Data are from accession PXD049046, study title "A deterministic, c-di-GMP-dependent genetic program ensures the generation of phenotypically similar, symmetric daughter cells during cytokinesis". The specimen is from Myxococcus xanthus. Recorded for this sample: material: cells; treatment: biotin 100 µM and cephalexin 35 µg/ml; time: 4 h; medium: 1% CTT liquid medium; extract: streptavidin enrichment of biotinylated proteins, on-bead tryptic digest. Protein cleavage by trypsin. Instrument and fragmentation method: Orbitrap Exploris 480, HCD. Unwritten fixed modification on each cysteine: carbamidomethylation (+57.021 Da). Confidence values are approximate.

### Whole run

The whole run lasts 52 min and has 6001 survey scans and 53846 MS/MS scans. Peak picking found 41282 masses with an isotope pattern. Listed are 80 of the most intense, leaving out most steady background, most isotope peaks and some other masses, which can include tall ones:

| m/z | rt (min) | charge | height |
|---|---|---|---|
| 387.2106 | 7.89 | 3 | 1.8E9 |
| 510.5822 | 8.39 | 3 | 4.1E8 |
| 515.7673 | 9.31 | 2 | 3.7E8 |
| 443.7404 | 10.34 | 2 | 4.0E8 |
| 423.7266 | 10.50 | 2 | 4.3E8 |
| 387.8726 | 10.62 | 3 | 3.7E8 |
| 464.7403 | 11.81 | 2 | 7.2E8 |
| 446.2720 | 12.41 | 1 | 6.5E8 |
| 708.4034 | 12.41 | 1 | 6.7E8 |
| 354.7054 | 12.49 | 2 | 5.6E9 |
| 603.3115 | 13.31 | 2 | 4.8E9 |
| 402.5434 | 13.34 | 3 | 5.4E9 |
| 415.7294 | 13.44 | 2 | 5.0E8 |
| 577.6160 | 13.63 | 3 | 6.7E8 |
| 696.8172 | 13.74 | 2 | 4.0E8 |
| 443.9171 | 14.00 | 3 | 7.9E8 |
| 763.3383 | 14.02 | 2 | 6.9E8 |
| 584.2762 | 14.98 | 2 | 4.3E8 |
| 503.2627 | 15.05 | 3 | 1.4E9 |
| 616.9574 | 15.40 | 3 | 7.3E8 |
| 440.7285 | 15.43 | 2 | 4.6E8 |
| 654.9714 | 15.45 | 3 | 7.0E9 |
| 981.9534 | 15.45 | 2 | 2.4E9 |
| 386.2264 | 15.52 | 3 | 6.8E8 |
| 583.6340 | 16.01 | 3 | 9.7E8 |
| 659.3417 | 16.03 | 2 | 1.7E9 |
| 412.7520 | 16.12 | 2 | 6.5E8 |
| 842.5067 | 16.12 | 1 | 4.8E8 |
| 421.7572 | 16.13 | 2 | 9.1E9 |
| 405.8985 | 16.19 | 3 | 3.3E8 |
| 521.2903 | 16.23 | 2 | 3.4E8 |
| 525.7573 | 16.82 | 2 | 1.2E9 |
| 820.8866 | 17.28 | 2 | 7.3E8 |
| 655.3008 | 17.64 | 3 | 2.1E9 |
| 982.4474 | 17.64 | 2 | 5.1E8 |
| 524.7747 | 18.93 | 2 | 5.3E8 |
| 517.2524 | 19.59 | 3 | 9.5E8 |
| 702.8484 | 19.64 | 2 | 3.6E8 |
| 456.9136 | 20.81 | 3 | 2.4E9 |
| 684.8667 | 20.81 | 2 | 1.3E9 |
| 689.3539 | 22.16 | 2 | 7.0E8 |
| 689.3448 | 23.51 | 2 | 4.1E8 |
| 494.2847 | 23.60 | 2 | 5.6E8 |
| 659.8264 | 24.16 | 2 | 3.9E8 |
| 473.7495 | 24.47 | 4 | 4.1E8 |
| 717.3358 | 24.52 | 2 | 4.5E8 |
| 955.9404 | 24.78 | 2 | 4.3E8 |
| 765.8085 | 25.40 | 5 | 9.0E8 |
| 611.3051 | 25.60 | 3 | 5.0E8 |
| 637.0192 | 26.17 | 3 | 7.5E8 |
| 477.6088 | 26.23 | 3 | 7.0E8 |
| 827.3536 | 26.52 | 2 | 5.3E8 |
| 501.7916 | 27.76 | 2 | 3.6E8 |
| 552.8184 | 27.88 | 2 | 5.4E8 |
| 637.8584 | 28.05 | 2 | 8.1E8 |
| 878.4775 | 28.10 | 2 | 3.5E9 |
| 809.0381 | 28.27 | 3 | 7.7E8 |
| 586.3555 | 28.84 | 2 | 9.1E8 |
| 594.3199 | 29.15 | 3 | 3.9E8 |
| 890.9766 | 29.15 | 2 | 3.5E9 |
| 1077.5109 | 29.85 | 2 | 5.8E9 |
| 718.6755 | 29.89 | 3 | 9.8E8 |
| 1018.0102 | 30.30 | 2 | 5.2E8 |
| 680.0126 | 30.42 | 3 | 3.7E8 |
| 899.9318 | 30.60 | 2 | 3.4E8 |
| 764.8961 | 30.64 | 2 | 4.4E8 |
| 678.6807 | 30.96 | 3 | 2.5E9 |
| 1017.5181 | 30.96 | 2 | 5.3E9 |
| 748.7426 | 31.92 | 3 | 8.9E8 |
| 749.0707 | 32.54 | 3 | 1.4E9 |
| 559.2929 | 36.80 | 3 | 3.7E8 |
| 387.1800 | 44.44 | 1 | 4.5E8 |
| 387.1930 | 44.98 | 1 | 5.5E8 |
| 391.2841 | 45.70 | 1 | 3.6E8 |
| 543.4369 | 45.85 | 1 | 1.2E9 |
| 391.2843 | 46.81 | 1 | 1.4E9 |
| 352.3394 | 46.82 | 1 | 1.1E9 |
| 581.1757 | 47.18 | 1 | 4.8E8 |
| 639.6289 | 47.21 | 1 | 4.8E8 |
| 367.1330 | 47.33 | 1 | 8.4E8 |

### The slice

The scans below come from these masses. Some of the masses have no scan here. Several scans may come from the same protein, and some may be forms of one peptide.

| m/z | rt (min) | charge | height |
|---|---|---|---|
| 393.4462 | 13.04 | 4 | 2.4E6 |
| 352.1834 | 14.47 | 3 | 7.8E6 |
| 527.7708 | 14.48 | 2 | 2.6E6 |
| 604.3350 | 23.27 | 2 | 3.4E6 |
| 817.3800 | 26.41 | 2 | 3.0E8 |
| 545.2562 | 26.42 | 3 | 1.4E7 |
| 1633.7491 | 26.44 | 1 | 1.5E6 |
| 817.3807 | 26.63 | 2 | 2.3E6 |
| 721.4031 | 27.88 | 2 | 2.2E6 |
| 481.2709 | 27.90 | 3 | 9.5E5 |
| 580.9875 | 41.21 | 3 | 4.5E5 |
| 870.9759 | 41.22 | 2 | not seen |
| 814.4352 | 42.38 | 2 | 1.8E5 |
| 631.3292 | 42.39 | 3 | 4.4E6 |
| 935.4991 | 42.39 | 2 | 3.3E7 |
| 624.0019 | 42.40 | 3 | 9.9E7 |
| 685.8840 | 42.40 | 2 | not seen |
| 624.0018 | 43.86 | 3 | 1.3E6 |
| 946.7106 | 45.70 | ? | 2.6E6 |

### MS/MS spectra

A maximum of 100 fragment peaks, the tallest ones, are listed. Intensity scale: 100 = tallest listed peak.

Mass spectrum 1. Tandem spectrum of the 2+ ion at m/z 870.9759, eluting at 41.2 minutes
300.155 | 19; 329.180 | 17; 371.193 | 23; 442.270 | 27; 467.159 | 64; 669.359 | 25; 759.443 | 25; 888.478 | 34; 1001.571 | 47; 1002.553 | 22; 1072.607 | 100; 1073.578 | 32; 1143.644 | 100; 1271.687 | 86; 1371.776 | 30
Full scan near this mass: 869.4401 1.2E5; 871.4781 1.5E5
Top hit: IEGAVQAALEIAETGLR, high
Fragment matches: b_3 at 300.16, b_4 at 371.19, b_7 at 669.36, y_7 at 759.44, y_8 at 888.48, y_9 at 1001.57, y_10 at 1072.61, y_11 at 1143.64, y_12 at 1271.69

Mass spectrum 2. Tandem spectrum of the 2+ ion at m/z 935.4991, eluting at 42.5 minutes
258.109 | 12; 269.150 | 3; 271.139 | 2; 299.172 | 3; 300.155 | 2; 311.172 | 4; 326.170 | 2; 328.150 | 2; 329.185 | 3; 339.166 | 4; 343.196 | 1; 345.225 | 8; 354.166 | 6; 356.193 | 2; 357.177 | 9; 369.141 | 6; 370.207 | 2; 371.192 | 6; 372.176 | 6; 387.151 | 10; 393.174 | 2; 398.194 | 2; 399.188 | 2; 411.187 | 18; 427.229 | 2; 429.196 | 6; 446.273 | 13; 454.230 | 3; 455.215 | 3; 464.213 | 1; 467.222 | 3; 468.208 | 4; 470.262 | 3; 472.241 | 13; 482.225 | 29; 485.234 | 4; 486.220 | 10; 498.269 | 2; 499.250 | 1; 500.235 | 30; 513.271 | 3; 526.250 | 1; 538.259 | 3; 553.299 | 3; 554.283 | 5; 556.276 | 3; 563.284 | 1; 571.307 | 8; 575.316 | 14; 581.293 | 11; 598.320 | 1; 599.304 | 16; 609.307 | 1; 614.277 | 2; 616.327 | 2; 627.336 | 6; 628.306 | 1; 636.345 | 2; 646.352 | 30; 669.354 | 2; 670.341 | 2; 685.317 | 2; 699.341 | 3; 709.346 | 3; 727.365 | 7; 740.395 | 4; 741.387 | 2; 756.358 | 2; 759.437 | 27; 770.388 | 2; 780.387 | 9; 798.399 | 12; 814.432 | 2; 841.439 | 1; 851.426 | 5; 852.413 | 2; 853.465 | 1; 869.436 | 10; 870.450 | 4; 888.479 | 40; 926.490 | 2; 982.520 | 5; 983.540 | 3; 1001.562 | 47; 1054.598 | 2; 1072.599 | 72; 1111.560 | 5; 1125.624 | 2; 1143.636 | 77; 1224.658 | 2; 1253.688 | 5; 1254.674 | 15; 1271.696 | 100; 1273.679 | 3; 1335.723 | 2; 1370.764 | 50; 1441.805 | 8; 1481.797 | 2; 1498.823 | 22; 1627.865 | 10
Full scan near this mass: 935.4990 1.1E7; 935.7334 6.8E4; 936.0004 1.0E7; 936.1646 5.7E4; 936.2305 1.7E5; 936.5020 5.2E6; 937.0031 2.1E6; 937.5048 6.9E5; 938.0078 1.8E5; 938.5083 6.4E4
Relative to scan 1, the neutral mass is about 129.05 Da heavier. Recurring here: scan 1's y_7, y_8, y_9, y_10, y_11 and y_12. Moved by the same mass: scan 1's b_3 to 429.20 (b_4 here), b_4 to 500.24 (b_5 here), b_7 to 798.40 (b_8 here).
Top hit: EIEGAVQAALEIAETGLR, high
Fragment matches: int(EGA) at 258.11, int(QAA) at 271.14, int(AVQ) at 299.17, int(IEG) at 300.16, y_3 at 345.23, b_3-H2O at 354.17, int(GAVQ) at 356.19, int(EGAV) at 357.18, int(AVQA) at 370.21, int(IEGA) at 371.19, b_3 at 372.18, b_4-H2O at 411.19, b_4 at 429.20, y_4 at 446.27, a_5 at 472.24, b_5-H2O at 482.23, b_5 at 500.24, a_6 at 571.31, y_5 at 575.32, b_6-H2O at 581.29, b_6 at 599.30, y_6 at 646.35, b_7-H2O at 709.35, b_7 at 727.37, y_7 at 759.44, b_8-H2O at 780.39, b_8 at 798.40, y_16++ at 814.43, a_9 at 841.44, b_9-H2O at 851.43, b_9-NH3 at 852.41, b_9 at 869.44, y_8 at 888.48, precursor-H2O++ at 926.49, b_10 at 982.52, y_9 at 1001.56, y_10-H2O at 1054.60, y_10 at 1072.60, b_11 at 1111.56, y_11-H2O at 1125.62, y_11 at 1143.64, b_12 at 1224.66, y_12-H2O at 1253.69, y_12-NH3 at 1254.67, y_12 at 1271.70, y_13 at 1370.76, y_14 at 1441.81, y_15-NH3 at 1481.80, y_15 at 1498.82, y_16 at 1627.87

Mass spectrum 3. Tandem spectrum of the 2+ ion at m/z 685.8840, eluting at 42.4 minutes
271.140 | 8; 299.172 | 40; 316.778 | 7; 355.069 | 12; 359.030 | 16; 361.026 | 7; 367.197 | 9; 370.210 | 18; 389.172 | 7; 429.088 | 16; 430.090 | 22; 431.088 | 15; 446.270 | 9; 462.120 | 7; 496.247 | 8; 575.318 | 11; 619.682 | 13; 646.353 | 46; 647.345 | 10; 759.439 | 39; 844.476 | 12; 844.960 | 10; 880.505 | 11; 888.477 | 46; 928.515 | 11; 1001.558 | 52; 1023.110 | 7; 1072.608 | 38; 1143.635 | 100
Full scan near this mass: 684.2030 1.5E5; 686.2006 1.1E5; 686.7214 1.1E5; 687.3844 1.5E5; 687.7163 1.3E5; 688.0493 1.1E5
Compared with scan 1, the neutral mass is about 370.18 Da lighter. The peaks in common include scan 1's y_7, y_8, y_9, y_10 and y_11. Moved by the same mass: that scan's b_7 to 299.17 (b_3 here).
Top hit: VQAALEIAETGLR, high
Fragment matches: int(QAA) at 271.14, b_3 at 299.17, b_4 at 370.21, y_4 at 446.27, y_5 at 575.32, y_6 at 646.35, y_7 at 759.44, y_8 at 888.48, y_9 at 1001.56, y_10 at 1072.61, y_11 at 1143.64

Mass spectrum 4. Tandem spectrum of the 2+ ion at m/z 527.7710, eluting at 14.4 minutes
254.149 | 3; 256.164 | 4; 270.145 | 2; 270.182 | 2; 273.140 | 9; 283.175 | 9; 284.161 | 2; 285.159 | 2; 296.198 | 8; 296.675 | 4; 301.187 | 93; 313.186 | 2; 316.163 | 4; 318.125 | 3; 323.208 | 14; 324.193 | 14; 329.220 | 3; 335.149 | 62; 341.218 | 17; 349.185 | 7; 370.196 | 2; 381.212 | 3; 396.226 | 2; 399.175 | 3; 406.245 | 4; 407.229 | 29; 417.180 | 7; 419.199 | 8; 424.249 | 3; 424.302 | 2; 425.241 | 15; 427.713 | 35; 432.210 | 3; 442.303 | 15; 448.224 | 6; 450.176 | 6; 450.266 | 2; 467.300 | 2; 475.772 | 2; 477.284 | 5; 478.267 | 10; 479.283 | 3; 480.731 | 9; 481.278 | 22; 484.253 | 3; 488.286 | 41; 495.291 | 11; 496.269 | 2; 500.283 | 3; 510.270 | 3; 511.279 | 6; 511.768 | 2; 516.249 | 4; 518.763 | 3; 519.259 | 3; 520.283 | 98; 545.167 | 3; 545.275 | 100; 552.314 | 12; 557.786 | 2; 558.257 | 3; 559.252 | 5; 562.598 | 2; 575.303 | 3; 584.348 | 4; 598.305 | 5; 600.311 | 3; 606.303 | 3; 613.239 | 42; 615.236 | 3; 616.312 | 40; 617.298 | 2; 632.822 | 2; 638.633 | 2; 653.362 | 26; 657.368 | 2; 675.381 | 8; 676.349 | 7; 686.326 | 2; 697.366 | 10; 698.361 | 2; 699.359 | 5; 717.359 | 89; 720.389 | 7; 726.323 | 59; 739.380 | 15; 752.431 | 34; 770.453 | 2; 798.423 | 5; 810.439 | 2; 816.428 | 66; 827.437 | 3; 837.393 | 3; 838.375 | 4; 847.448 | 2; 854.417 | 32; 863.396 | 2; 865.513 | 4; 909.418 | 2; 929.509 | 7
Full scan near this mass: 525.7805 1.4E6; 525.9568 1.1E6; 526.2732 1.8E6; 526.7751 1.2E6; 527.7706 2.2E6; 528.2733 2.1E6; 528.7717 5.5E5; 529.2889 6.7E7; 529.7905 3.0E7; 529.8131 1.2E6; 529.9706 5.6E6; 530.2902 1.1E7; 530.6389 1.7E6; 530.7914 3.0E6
Top hit: SLKLYDCR, high
Fragment matches: y_2-NH3 at 318.13, b_3 at 329.22, y_2 at 335.15, y_6-NH3++ at 419.20, y_6++ at 427.71, b_4 at 442.30, y_3 at 450.18, y_7++ at 484.25, precursor-H2O++ at 518.76, precursor-NH3++ at 519.26, y_4 at 613.24, b_6 at 720.39, y_5 at 726.32, y_6-NH3 at 837.39, y_6 at 854.42, b_7-NH3 at 863.40

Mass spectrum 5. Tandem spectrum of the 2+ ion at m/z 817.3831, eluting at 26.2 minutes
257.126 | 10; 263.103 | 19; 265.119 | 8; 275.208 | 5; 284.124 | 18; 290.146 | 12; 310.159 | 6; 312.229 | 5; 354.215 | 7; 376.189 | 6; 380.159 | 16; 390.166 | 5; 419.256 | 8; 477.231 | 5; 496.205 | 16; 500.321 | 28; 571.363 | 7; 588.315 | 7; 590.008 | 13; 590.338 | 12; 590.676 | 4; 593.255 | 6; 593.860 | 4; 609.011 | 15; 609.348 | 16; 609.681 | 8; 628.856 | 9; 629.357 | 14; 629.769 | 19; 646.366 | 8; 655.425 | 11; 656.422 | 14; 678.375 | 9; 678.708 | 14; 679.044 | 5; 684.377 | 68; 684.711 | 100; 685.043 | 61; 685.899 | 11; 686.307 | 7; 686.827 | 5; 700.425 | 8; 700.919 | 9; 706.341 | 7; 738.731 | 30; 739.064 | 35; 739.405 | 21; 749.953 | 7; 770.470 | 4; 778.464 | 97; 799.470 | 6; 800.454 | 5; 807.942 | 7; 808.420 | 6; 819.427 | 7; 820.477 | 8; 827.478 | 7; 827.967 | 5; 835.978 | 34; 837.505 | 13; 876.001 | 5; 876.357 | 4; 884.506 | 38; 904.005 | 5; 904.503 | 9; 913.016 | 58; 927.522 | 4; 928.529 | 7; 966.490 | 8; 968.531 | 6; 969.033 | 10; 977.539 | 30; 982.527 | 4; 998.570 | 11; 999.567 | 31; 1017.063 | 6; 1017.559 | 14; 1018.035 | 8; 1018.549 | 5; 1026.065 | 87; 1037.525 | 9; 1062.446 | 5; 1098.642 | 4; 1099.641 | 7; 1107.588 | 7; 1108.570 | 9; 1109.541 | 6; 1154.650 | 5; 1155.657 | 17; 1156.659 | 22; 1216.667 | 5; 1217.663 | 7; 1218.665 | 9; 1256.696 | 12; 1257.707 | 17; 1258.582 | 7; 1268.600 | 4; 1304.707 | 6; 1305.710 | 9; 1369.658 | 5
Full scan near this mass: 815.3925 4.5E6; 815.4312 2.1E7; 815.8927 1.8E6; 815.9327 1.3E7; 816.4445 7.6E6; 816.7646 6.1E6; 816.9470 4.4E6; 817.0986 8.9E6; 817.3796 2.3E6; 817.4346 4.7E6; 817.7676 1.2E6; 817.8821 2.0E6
Top hit: TYTCAAFLLTSDDR, fairly high
Fragment matches: b_2 at 265.12, y_2 at 290.15, y_5 at 593.26, y_6 at 706.34, y_7 at 819.43, y_8 at 966.49, y_9 at 1037.53, y_10 at 1108.57, y_11 at 1268.60, y_12 at 1369.66

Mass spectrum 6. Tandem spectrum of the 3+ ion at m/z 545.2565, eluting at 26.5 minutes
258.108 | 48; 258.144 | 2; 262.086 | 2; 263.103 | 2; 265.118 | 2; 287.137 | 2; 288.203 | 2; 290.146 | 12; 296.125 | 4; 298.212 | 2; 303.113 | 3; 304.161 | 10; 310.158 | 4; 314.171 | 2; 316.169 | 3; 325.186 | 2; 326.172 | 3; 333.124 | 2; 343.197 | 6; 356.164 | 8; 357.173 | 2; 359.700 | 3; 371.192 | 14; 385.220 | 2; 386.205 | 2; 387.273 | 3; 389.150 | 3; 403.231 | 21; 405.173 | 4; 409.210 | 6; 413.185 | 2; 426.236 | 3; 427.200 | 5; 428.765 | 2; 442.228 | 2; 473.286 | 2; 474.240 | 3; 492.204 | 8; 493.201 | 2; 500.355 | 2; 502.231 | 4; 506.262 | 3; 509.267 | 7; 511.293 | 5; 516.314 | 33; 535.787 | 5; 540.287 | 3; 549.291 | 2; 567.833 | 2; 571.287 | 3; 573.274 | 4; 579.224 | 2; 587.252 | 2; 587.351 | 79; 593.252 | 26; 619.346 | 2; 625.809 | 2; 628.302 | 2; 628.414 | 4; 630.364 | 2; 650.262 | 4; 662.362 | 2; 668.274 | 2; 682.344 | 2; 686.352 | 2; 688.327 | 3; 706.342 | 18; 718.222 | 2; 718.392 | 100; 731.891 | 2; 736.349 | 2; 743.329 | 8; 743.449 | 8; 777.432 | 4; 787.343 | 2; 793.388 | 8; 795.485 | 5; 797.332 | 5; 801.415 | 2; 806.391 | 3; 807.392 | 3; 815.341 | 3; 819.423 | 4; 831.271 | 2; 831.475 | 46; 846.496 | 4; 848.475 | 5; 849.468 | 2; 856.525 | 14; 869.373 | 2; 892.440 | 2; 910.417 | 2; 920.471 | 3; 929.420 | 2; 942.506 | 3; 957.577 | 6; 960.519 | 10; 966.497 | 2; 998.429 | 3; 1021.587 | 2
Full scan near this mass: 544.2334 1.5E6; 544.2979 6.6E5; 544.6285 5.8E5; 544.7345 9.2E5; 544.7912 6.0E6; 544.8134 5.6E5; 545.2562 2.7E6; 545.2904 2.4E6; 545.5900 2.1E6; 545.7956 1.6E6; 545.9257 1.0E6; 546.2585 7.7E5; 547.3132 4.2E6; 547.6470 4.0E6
The same neutral mass as scan 5, at another charge and at about the same time. The peaks in common include that scan's b_2, y_2, y_5, y_6, y_7 and y_8.
Top hit: TYTCAAFLLTSDDR, fairly high
Fragment matches: b_2 at 265.12, y_2 at 290.15, y_3 at 405.17, y_4 at 492.20, b_5-H2O at 579.22, y_5 at 593.25, b_6-H2O at 650.26, b_6 at 668.27, y_6-H2O at 688.33, y_6 at 706.34, a_7 at 787.34, b_7-H2O at 797.33, y_7-H2O at 801.42, b_7 at 815.34, y_7 at 819.42, b_8-H2O at 910.42, y_8 at 966.50
Probably mixed in: GAELMALVER, 2+, precursor 544.79. Ions: b_3 at 258.11, y_2 at 304.16, b_4 at 371.19, y_3 at 403.23, b_5 at 502.23, y_4 at 516.31, b_6 at 573.27, y_5 at 587.35, b_7 at 686.35, y_6 at 718.39, y_7 at 831.48, y_8 at 960.52

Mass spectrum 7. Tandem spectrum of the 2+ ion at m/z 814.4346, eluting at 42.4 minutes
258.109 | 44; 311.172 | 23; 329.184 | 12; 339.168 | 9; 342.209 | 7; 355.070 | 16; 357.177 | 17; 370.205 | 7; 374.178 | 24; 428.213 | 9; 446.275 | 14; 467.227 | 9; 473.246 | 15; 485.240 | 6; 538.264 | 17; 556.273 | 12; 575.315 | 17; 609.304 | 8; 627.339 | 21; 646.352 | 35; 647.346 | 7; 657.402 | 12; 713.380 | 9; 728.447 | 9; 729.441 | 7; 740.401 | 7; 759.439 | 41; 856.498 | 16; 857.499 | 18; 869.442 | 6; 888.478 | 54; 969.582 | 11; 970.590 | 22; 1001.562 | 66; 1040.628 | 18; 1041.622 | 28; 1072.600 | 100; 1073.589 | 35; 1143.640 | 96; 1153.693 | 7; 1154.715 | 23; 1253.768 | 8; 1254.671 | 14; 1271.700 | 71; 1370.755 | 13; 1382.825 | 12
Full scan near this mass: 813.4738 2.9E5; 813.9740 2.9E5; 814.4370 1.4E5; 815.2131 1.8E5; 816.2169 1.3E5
Compared with scan 1, this peptide measures about 113.08 Da lighter. Shared peaks include scan 1's y_7, y_8, y_9, y_10, y_11 and y_12. Shifted by that mass: that scan's b_4 to 258.11 (b_3 here), b_7 to 556.27 (b_6 here).
Top hit: EGAVQAALEIAETGLR, high
Fragment matches: b_3 at 258.11, a_4 at 329.18, b_4-H2O at 339.17, b_4 at 357.18, y_4 at 446.28, b_5-H2O at 467.23, b_5 at 485.24, b_6-H2O at 538.26, b_6 at 556.27, y_5 at 575.32, b_7-H2O at 609.30, y_6 at 646.35, b_8 at 740.40, y_7 at 759.44, b_9 at 869.44, y_8 at 888.48, y_9 at 1001.56, y_10 at 1072.60, y_11 at 1143.64, y_12-NH3 at 1254.67, y_12 at 1271.70, y_13 at 1370.76

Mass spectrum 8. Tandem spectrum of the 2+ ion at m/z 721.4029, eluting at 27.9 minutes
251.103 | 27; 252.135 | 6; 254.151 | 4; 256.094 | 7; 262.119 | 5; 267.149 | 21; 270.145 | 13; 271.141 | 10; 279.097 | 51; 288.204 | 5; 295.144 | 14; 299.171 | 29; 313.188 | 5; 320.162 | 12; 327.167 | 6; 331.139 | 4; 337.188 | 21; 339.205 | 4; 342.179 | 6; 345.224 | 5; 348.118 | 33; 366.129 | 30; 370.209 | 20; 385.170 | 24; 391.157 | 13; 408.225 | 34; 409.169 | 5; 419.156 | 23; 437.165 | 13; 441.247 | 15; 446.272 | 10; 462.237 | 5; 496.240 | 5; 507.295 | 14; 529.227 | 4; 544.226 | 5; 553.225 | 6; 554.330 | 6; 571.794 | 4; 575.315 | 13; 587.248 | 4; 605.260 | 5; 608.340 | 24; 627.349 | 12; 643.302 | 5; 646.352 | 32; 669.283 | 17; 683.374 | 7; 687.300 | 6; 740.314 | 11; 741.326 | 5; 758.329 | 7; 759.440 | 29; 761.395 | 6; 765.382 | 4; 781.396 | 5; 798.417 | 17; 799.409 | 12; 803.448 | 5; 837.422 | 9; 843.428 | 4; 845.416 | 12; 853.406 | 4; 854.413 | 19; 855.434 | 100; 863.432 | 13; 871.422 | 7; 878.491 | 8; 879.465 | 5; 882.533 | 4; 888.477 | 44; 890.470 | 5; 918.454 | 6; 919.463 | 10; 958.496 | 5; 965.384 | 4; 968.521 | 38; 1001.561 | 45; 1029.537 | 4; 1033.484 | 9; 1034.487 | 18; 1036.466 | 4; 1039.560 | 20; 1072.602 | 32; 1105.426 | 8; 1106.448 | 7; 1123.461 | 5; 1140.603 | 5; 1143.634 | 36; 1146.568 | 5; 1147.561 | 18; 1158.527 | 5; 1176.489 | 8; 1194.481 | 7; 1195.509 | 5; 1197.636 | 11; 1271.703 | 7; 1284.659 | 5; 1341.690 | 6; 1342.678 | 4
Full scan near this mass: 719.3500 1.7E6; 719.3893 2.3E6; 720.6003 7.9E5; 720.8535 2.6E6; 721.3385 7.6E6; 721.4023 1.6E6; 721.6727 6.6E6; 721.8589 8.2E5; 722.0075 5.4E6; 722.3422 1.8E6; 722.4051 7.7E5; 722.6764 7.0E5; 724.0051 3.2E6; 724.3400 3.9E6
Against scan 3, this peptide measures about 71.04 Da heavier. Recurring here: scan 3's y_4, y_5, y_6, y_7, y_8, y_9, y_10 and y_11. Moved by the same mass: scan 3's b_3 to 370.21 (b_4 here), b_4 to 441.25 (b_5 here).
Top hit: AVQAALEIAETGLR, high
Fragment matches: int(QAA) at 271.14, y_2 at 288.20, b_3 at 299.17, y_3 at 345.22, b_4 at 370.21, b_5 at 441.25, y_4 at 446.27, b_6 at 554.33, y_5 at 575.32, y_12-H2O++ at 627.35, y_6 at 646.35, b_7 at 683.37, y_7 at 759.44, y_8 at 888.48, y_9 at 1001.56, y_10 at 1072.60, y_11 at 1143.63, y_12 at 1271.70

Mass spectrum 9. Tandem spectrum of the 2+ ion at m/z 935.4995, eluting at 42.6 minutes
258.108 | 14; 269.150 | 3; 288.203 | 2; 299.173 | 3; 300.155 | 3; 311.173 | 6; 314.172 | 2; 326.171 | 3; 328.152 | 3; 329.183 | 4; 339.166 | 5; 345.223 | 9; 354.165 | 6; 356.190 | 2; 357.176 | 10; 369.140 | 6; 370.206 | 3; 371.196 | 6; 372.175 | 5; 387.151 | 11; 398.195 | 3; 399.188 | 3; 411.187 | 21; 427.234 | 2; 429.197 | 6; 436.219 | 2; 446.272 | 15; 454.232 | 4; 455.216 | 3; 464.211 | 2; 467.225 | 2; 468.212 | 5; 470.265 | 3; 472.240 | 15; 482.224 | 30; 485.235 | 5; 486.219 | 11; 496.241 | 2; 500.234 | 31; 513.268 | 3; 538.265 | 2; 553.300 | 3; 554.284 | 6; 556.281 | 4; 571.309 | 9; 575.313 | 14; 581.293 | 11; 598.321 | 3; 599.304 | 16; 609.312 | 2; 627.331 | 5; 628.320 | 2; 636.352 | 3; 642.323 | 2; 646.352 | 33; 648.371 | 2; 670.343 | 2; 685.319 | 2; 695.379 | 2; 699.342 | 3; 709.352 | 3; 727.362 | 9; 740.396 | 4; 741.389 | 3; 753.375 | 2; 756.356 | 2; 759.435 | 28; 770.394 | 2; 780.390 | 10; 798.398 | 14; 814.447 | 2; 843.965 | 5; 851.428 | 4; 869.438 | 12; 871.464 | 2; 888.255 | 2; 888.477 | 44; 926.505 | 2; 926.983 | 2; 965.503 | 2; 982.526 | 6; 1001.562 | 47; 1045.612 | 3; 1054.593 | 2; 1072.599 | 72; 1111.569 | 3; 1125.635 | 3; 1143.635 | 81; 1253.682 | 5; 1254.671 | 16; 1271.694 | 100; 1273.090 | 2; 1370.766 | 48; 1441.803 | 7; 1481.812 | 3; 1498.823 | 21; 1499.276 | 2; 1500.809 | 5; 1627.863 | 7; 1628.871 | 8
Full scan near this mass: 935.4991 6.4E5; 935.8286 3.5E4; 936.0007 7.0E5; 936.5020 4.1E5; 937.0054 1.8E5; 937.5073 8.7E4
The same precursor as scan 2 and at about the same time. Shared peaks include scan 2's y_9, y_10, y_11, y_12, y_13, y_14, y_15 and y_16.
Top hit: EIEGAVQAALEIAETGLR, high
Fragment matches: int(EGA) at 258.11, y_2 at 288.20, int(AVQ) at 299.17, int(IEG) at 300.16, int(ALE) at 314.17, y_3 at 345.22, b_3-H2O at 354.17, int(GAVQ) at 356.19, int(EGAV) at 357.18, int(AVQA) at 370.21, b_3 at 372.18, b_4-H2O at 411.19, b_4 at 429.20, y_4 at 446.27, a_5 at 472.24, b_5-H2O at 482.22, b_5 at 500.23, a_6 at 571.31, y_5 at 575.31, b_6-H2O at 581.29, b_6 at 599.30, y_12++ at 636.35, y_6 at 646.35, b_7-H2O at 709.35, b_7 at 727.36, y_7 at 759.44, b_8-H2O at 780.39, b_8 at 798.40, b_9-H2O at 851.43, b_9 at 869.44, y_8 at 888.48, precursor-NH3++ at 926.98, b_10 at 982.53, y_9 at 1001.56, y_10-H2O at 1054.59, y_10 at 1072.60, b_11 at 1111.57, y_11-H2O at 1125.64, y_11 at 1143.64, y_12-H2O at 1253.68, y_12-NH3 at 1254.67, y_12 at 1271.69, y_13 at 1370.77, y_14 at 1441.80, y_15 at 1498.82, y_16 at 1627.86, y_16 iso1 at 1628.87

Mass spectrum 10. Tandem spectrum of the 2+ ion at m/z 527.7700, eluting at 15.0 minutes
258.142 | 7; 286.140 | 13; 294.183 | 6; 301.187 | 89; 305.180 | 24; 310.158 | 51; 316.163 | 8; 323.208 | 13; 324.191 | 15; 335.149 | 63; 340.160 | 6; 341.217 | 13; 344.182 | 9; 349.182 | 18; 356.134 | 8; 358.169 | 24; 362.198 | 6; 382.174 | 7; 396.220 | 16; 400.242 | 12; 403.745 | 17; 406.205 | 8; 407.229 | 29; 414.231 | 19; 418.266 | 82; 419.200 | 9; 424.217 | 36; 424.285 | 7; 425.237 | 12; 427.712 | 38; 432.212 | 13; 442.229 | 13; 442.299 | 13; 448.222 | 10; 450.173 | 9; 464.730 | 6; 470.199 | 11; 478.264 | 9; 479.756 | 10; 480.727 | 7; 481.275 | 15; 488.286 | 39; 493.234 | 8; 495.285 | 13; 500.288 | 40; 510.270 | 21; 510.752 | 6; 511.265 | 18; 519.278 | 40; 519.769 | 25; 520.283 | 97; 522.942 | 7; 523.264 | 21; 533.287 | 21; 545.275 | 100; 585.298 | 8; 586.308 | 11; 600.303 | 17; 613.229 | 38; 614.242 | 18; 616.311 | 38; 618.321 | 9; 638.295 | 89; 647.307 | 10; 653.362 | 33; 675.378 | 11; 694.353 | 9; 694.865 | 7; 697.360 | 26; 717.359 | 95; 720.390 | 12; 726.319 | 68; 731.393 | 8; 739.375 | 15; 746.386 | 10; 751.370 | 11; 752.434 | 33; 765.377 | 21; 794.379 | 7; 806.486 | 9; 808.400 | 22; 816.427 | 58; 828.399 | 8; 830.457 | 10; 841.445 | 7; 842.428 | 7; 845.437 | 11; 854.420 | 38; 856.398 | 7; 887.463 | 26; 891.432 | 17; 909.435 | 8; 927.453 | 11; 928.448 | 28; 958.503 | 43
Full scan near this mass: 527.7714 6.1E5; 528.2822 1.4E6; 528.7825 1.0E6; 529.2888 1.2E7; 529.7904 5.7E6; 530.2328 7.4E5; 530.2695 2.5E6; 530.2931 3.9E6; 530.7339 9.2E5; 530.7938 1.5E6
The same precursor as scan 4. Shared peaks include scan 4's b_4, b_6, y_2, y_3, y_4, y_5, y_6 and y_6++.
Top hit: SLKLYDCR, fairly high
Fragment matches: b_5-H2O++ at 294.18, y_2 at 335.15, y_6-NH3++ at 419.20, b_4-H2O at 424.29, y_6++ at 427.71, b_4 at 442.30, y_3 at 450.17, y_4 at 613.23, b_6 at 720.39, y_5 at 726.32, y_6 at 854.42

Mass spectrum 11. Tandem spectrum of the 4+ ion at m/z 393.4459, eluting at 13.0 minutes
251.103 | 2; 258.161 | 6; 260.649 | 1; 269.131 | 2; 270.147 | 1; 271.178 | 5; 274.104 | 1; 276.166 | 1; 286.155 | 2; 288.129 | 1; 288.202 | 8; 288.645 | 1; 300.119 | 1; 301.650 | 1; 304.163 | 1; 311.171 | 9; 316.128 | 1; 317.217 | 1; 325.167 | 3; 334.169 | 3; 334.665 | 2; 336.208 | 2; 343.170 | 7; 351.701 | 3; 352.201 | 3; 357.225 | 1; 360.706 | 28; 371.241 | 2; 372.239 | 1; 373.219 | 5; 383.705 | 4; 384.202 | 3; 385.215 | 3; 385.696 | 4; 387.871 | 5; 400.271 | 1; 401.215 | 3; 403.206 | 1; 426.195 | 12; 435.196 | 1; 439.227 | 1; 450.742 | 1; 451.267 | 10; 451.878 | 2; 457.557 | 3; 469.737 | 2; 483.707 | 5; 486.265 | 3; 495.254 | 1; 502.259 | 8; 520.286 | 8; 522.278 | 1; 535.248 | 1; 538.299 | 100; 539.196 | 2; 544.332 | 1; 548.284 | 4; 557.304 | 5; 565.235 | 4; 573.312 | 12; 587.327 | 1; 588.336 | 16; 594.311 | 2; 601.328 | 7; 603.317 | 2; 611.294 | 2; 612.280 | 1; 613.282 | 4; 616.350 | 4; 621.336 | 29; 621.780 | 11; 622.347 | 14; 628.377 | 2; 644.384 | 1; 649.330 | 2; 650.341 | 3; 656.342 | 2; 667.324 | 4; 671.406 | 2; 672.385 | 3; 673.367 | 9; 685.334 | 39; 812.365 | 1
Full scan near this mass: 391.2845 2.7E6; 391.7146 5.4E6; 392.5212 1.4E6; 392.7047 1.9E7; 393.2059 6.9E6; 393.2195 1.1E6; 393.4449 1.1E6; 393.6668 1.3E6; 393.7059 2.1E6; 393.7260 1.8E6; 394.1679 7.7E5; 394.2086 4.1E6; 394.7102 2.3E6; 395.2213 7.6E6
Top hit: SLKLYDCRSGSER, high
Fragment matches: y_2-H2O at 286.16, y_2 at 304.16, b_6-H2O++ at 351.70, b_6++ at 360.71, y_7++ at 426.20, y_11+++ at 457.56, y_8++ at 483.71, y_12+++ at 495.25, y_5 at 535.25, y_9++ at 565.24, b_5-NH3 at 588.34, y_10++ at 621.78

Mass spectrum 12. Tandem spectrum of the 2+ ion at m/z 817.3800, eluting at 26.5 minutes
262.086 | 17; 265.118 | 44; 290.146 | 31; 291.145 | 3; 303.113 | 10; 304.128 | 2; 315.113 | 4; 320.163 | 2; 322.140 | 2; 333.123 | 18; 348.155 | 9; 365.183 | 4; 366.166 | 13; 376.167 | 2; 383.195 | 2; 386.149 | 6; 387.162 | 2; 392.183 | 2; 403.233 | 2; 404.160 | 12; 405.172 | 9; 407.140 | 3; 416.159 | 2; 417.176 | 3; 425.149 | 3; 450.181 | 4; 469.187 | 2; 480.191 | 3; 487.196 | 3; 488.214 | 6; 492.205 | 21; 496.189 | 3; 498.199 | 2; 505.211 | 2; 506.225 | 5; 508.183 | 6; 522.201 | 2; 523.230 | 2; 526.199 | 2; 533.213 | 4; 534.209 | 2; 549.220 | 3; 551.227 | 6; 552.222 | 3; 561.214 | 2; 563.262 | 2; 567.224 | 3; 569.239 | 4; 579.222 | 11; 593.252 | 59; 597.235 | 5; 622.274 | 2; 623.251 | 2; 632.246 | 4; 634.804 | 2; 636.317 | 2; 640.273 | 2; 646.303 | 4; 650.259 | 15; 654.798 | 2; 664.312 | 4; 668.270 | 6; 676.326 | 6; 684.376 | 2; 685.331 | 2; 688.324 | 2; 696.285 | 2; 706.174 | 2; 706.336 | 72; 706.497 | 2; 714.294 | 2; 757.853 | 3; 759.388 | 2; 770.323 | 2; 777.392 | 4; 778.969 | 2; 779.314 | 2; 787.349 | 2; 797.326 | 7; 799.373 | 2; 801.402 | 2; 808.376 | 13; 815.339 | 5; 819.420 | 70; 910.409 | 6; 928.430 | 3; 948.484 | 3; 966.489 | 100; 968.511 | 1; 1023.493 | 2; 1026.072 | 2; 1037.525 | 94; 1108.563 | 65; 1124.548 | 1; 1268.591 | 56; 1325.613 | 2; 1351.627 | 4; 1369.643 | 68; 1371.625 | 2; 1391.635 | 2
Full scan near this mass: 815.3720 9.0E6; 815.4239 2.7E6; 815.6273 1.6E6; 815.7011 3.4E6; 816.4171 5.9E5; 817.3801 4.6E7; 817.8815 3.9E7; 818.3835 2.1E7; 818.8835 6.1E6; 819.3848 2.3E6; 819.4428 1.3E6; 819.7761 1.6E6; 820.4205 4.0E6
Same neutral mass as scan 6, in a different charge state and at about the same time. Shared peaks include that scan's b_7, y_2, y_3, y_4, y_5, y_6, y_7 and y_8.
Top hit: TYTCAAFLLTSDDR, high
Fragment matches: int(TC) at 262.09, b_2 at 265.12, y_2 at 290.15, int(CAA) at 303.11, int(TCA-H2O) at 315.11, int(TCA) at 333.12, b_3-H2O at 348.16, b_3 at 366.17, y_3-H2O at 387.16, int(AAFL) at 403.23, int(TCAA) at 404.16, y_3 at 405.17, int(YTC-H2O) at 407.14, int(YTC) at 425.15, int(CAAF) at 450.18, y_4 at 492.21, int(YTCA) at 496.19, a_4 at 498.20, b_4-H2O at 508.18, b_4 at 526.20, a_5 at 569.24, b_5-H2O at 579.22, y_5 at 593.25, b_5 at 597.24, y_11++ at 634.80, a_6 at 640.27, b_6-H2O at 650.26, b_6 at 668.27, y_12-H2O++ at 676.33, y_12++ at 685.33, y_6-H2O at 688.32, y_6 at 706.34, y_13-H2O++ at 757.85, a_7 at 787.35, b_7-H2O at 797.33, y_7-H2O at 801.40, precursor-H2O++ at 808.38, b_7 at 815.34, y_7 at 819.42, b_8-H2O at 910.41, b_8 at 928.43, y_8-H2O at 948.48, y_8 at 966.49, b_9-H2O at 1023.49, y_9 at 1037.53, y_10 at 1108.56, b_10-H2O at 1124.55, y_11 at 1268.59, y_12-H2O at 1351.63, y_12 at 1369.64

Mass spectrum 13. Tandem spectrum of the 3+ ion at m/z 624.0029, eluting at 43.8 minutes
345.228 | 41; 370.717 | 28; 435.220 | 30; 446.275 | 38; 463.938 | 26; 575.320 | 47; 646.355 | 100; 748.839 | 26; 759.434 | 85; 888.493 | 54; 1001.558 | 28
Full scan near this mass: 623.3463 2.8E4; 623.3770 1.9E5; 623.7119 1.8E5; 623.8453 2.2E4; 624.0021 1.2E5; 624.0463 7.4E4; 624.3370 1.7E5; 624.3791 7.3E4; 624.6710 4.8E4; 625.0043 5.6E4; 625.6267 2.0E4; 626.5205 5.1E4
Same neutral mass as scan 9, in a different charge state. Recurring here: that scan's y_3, y_4, y_5, y_6, y_7, y_8 and y_9.
Top hit: EIEGAVQAALEIAETGLR, fairly high
Fragment matches: y_3 at 345.23, y_4 at 446.28, y_5 at 575.32, y_6 at 646.36, y_7 at 759.43, y_8 at 888.49, y_9 at 1001.56

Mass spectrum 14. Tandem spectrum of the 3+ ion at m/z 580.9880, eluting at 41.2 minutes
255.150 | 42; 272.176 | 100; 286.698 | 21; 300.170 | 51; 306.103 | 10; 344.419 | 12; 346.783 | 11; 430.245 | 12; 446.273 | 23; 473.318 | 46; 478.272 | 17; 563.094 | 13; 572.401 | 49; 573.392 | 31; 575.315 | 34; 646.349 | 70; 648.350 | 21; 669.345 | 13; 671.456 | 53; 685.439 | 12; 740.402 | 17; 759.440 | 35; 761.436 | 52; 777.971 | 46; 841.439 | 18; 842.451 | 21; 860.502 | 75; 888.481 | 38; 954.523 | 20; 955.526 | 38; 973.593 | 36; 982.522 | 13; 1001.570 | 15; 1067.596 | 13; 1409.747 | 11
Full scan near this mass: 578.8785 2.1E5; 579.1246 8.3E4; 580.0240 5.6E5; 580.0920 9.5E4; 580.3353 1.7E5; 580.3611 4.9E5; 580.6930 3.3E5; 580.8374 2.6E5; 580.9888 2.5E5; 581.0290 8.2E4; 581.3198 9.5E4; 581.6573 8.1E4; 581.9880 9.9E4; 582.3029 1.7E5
The same neutral mass as scan 1, in a different charge state and at about the same time. Shared peaks include that scan's b_7, y_7, y_8 and y_9.
Top hit: IEGAVQAALEIAETGLR, fairly high
Fragment matches: y_4 at 446.27, y_5 at 575.32, y_6 at 646.35, b_7 at 669.35, b_8 at 740.40, y_7 at 759.44, y_8 at 888.48, a_10 at 954.52, b_10 at 982.52, y_9 at 1001.57

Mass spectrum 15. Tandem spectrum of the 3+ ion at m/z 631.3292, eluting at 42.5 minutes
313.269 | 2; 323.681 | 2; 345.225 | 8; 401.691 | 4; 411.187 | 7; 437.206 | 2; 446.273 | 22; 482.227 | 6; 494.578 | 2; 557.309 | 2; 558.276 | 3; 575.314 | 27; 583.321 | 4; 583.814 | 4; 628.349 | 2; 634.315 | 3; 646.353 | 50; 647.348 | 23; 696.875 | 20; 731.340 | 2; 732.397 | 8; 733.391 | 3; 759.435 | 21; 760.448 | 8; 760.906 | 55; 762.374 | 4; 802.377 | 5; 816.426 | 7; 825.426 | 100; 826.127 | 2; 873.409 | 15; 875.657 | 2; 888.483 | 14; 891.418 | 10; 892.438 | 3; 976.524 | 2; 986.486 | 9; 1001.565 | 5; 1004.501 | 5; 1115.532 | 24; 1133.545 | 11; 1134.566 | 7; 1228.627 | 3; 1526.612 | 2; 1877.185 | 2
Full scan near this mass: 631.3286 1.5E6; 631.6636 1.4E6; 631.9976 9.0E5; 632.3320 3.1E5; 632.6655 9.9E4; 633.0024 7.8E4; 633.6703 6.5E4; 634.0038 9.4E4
Top hit: no reliable match

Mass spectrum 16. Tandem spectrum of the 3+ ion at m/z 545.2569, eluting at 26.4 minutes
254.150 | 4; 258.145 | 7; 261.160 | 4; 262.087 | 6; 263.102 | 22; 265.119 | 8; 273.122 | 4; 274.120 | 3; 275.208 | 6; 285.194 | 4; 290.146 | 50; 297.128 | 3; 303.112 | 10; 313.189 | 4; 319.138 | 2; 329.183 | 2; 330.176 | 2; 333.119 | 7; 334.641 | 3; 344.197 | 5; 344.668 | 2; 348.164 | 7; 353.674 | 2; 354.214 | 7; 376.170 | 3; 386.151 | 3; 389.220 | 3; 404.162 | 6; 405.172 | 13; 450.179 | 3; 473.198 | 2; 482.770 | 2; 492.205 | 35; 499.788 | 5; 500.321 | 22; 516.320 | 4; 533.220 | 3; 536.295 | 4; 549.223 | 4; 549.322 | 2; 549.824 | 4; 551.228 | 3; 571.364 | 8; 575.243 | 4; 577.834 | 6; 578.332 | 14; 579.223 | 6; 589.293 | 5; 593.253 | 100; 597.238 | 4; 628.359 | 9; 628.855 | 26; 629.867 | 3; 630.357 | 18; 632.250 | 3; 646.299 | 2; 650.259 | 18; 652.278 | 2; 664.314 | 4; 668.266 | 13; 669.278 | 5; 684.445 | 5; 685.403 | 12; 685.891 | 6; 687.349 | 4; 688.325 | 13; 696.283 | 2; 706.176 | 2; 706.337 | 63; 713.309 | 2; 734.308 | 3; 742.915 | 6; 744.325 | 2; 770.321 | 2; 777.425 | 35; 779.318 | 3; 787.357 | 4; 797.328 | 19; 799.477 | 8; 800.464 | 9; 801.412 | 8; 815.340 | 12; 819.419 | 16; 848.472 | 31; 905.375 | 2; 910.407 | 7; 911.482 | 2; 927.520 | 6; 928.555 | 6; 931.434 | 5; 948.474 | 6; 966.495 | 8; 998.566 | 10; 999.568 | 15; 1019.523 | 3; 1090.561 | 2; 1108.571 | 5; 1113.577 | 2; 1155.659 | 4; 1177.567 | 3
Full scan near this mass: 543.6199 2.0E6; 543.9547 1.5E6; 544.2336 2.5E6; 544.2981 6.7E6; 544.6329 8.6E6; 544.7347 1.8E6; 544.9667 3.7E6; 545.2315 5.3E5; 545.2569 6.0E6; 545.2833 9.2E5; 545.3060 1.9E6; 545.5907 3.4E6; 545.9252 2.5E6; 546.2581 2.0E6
The same precursor as scan 6 and at about the same time. Shared peaks include that scan's b_7, y_2, y_3, y_4, y_5, y_6, y_7 and y_8.
Top hit: TYTCAAFLLTSDDR, high
Fragment matches: int(FL) at 261.16, int(TC) at 262.09, b_2 at 265.12, y_2-NH3 at 273.12, y_2 at 290.15, y_5++ at 297.13, int(CAA) at 303.11, y_6-H2O++ at 344.67, y_6++ at 353.67, int(TCAA) at 404.16, y_3 at 405.17, int(CAAF) at 450.18, y_4 at 492.21, y_5-H2O at 575.24, b_5-H2O at 579.22, y_5 at 593.25, b_5 at 597.24, b_6-H2O at 650.26, b_6 at 668.27, y_6-H2O at 688.33, y_6 at 706.34, b_7-H2O at 797.33, y_7-H2O at 801.41, b_7 at 815.34, y_7 at 819.42, b_8-H2O at 910.41, y_8-H2O at 948.47, y_8 at 966.50, y_9-H2O at 1019.52, y_10-H2O at 1090.56, y_10 at 1108.57

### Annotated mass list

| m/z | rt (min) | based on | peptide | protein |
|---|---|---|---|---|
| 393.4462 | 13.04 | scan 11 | SLKLYDCRSGSER | diguanylate cyclase (Q1D632) |
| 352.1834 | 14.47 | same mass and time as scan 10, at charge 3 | SLKLYDCR | diguanylate cyclase (Q1D632) |
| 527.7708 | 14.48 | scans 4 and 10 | SLKLYDCR | diguanylate cyclase (Q1D632) |
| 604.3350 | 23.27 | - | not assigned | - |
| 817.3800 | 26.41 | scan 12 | TYTCAAFLLTSDDR | diguanylate cyclase (Q1D632) |
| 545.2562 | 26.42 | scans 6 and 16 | TYTCAAFLLTSDDR | diguanylate cyclase (Q1D632) |
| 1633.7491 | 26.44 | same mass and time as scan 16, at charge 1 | TYTCAAFLLTSDDR | diguanylate cyclase (Q1D632) |
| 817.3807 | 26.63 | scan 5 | TYTCAAFLLTSDDR | diguanylate cyclase (Q1D632) |
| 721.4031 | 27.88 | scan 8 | AVQAALEIAETGLR | diguanylate cyclase (Q1D632) |
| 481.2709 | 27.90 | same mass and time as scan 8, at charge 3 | AVQAALEIAETGLR | diguanylate cyclase (Q1D632) |
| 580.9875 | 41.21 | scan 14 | IEGAVQAALEIAETGLR | diguanylate cyclase (Q1D632) |
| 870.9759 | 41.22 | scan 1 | IEGAVQAALEIAETGLR | diguanylate cyclase (Q1D632) |
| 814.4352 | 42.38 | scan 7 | EGAVQAALEIAETGLR | diguanylate cyclase (Q1D632) |
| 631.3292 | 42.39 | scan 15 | not assigned | - |
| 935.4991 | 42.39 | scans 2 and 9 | EIEGAVQAALEIAETGLR | diguanylate cyclase (Q1D632) |
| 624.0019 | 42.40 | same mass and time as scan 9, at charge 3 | EIEGAVQAALEIAETGLR | diguanylate cyclase (Q1D632) |
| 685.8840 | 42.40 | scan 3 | VQAALEIAETGLR | diguanylate cyclase (Q1D632) |
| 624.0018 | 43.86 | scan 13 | EIEGAVQAALEIAETGLR | diguanylate cyclase (Q1D632) |
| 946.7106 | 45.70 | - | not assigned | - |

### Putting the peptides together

- Scans 1, 2, 3, 4, 5, 6, 7, 8, 9, 10, 11, 12, 13, 14 and 16: 8 peptides of diguanylate cyclase (MXAN_3705, Q1D632). These scans cover residues 211-255 of its 710 residues.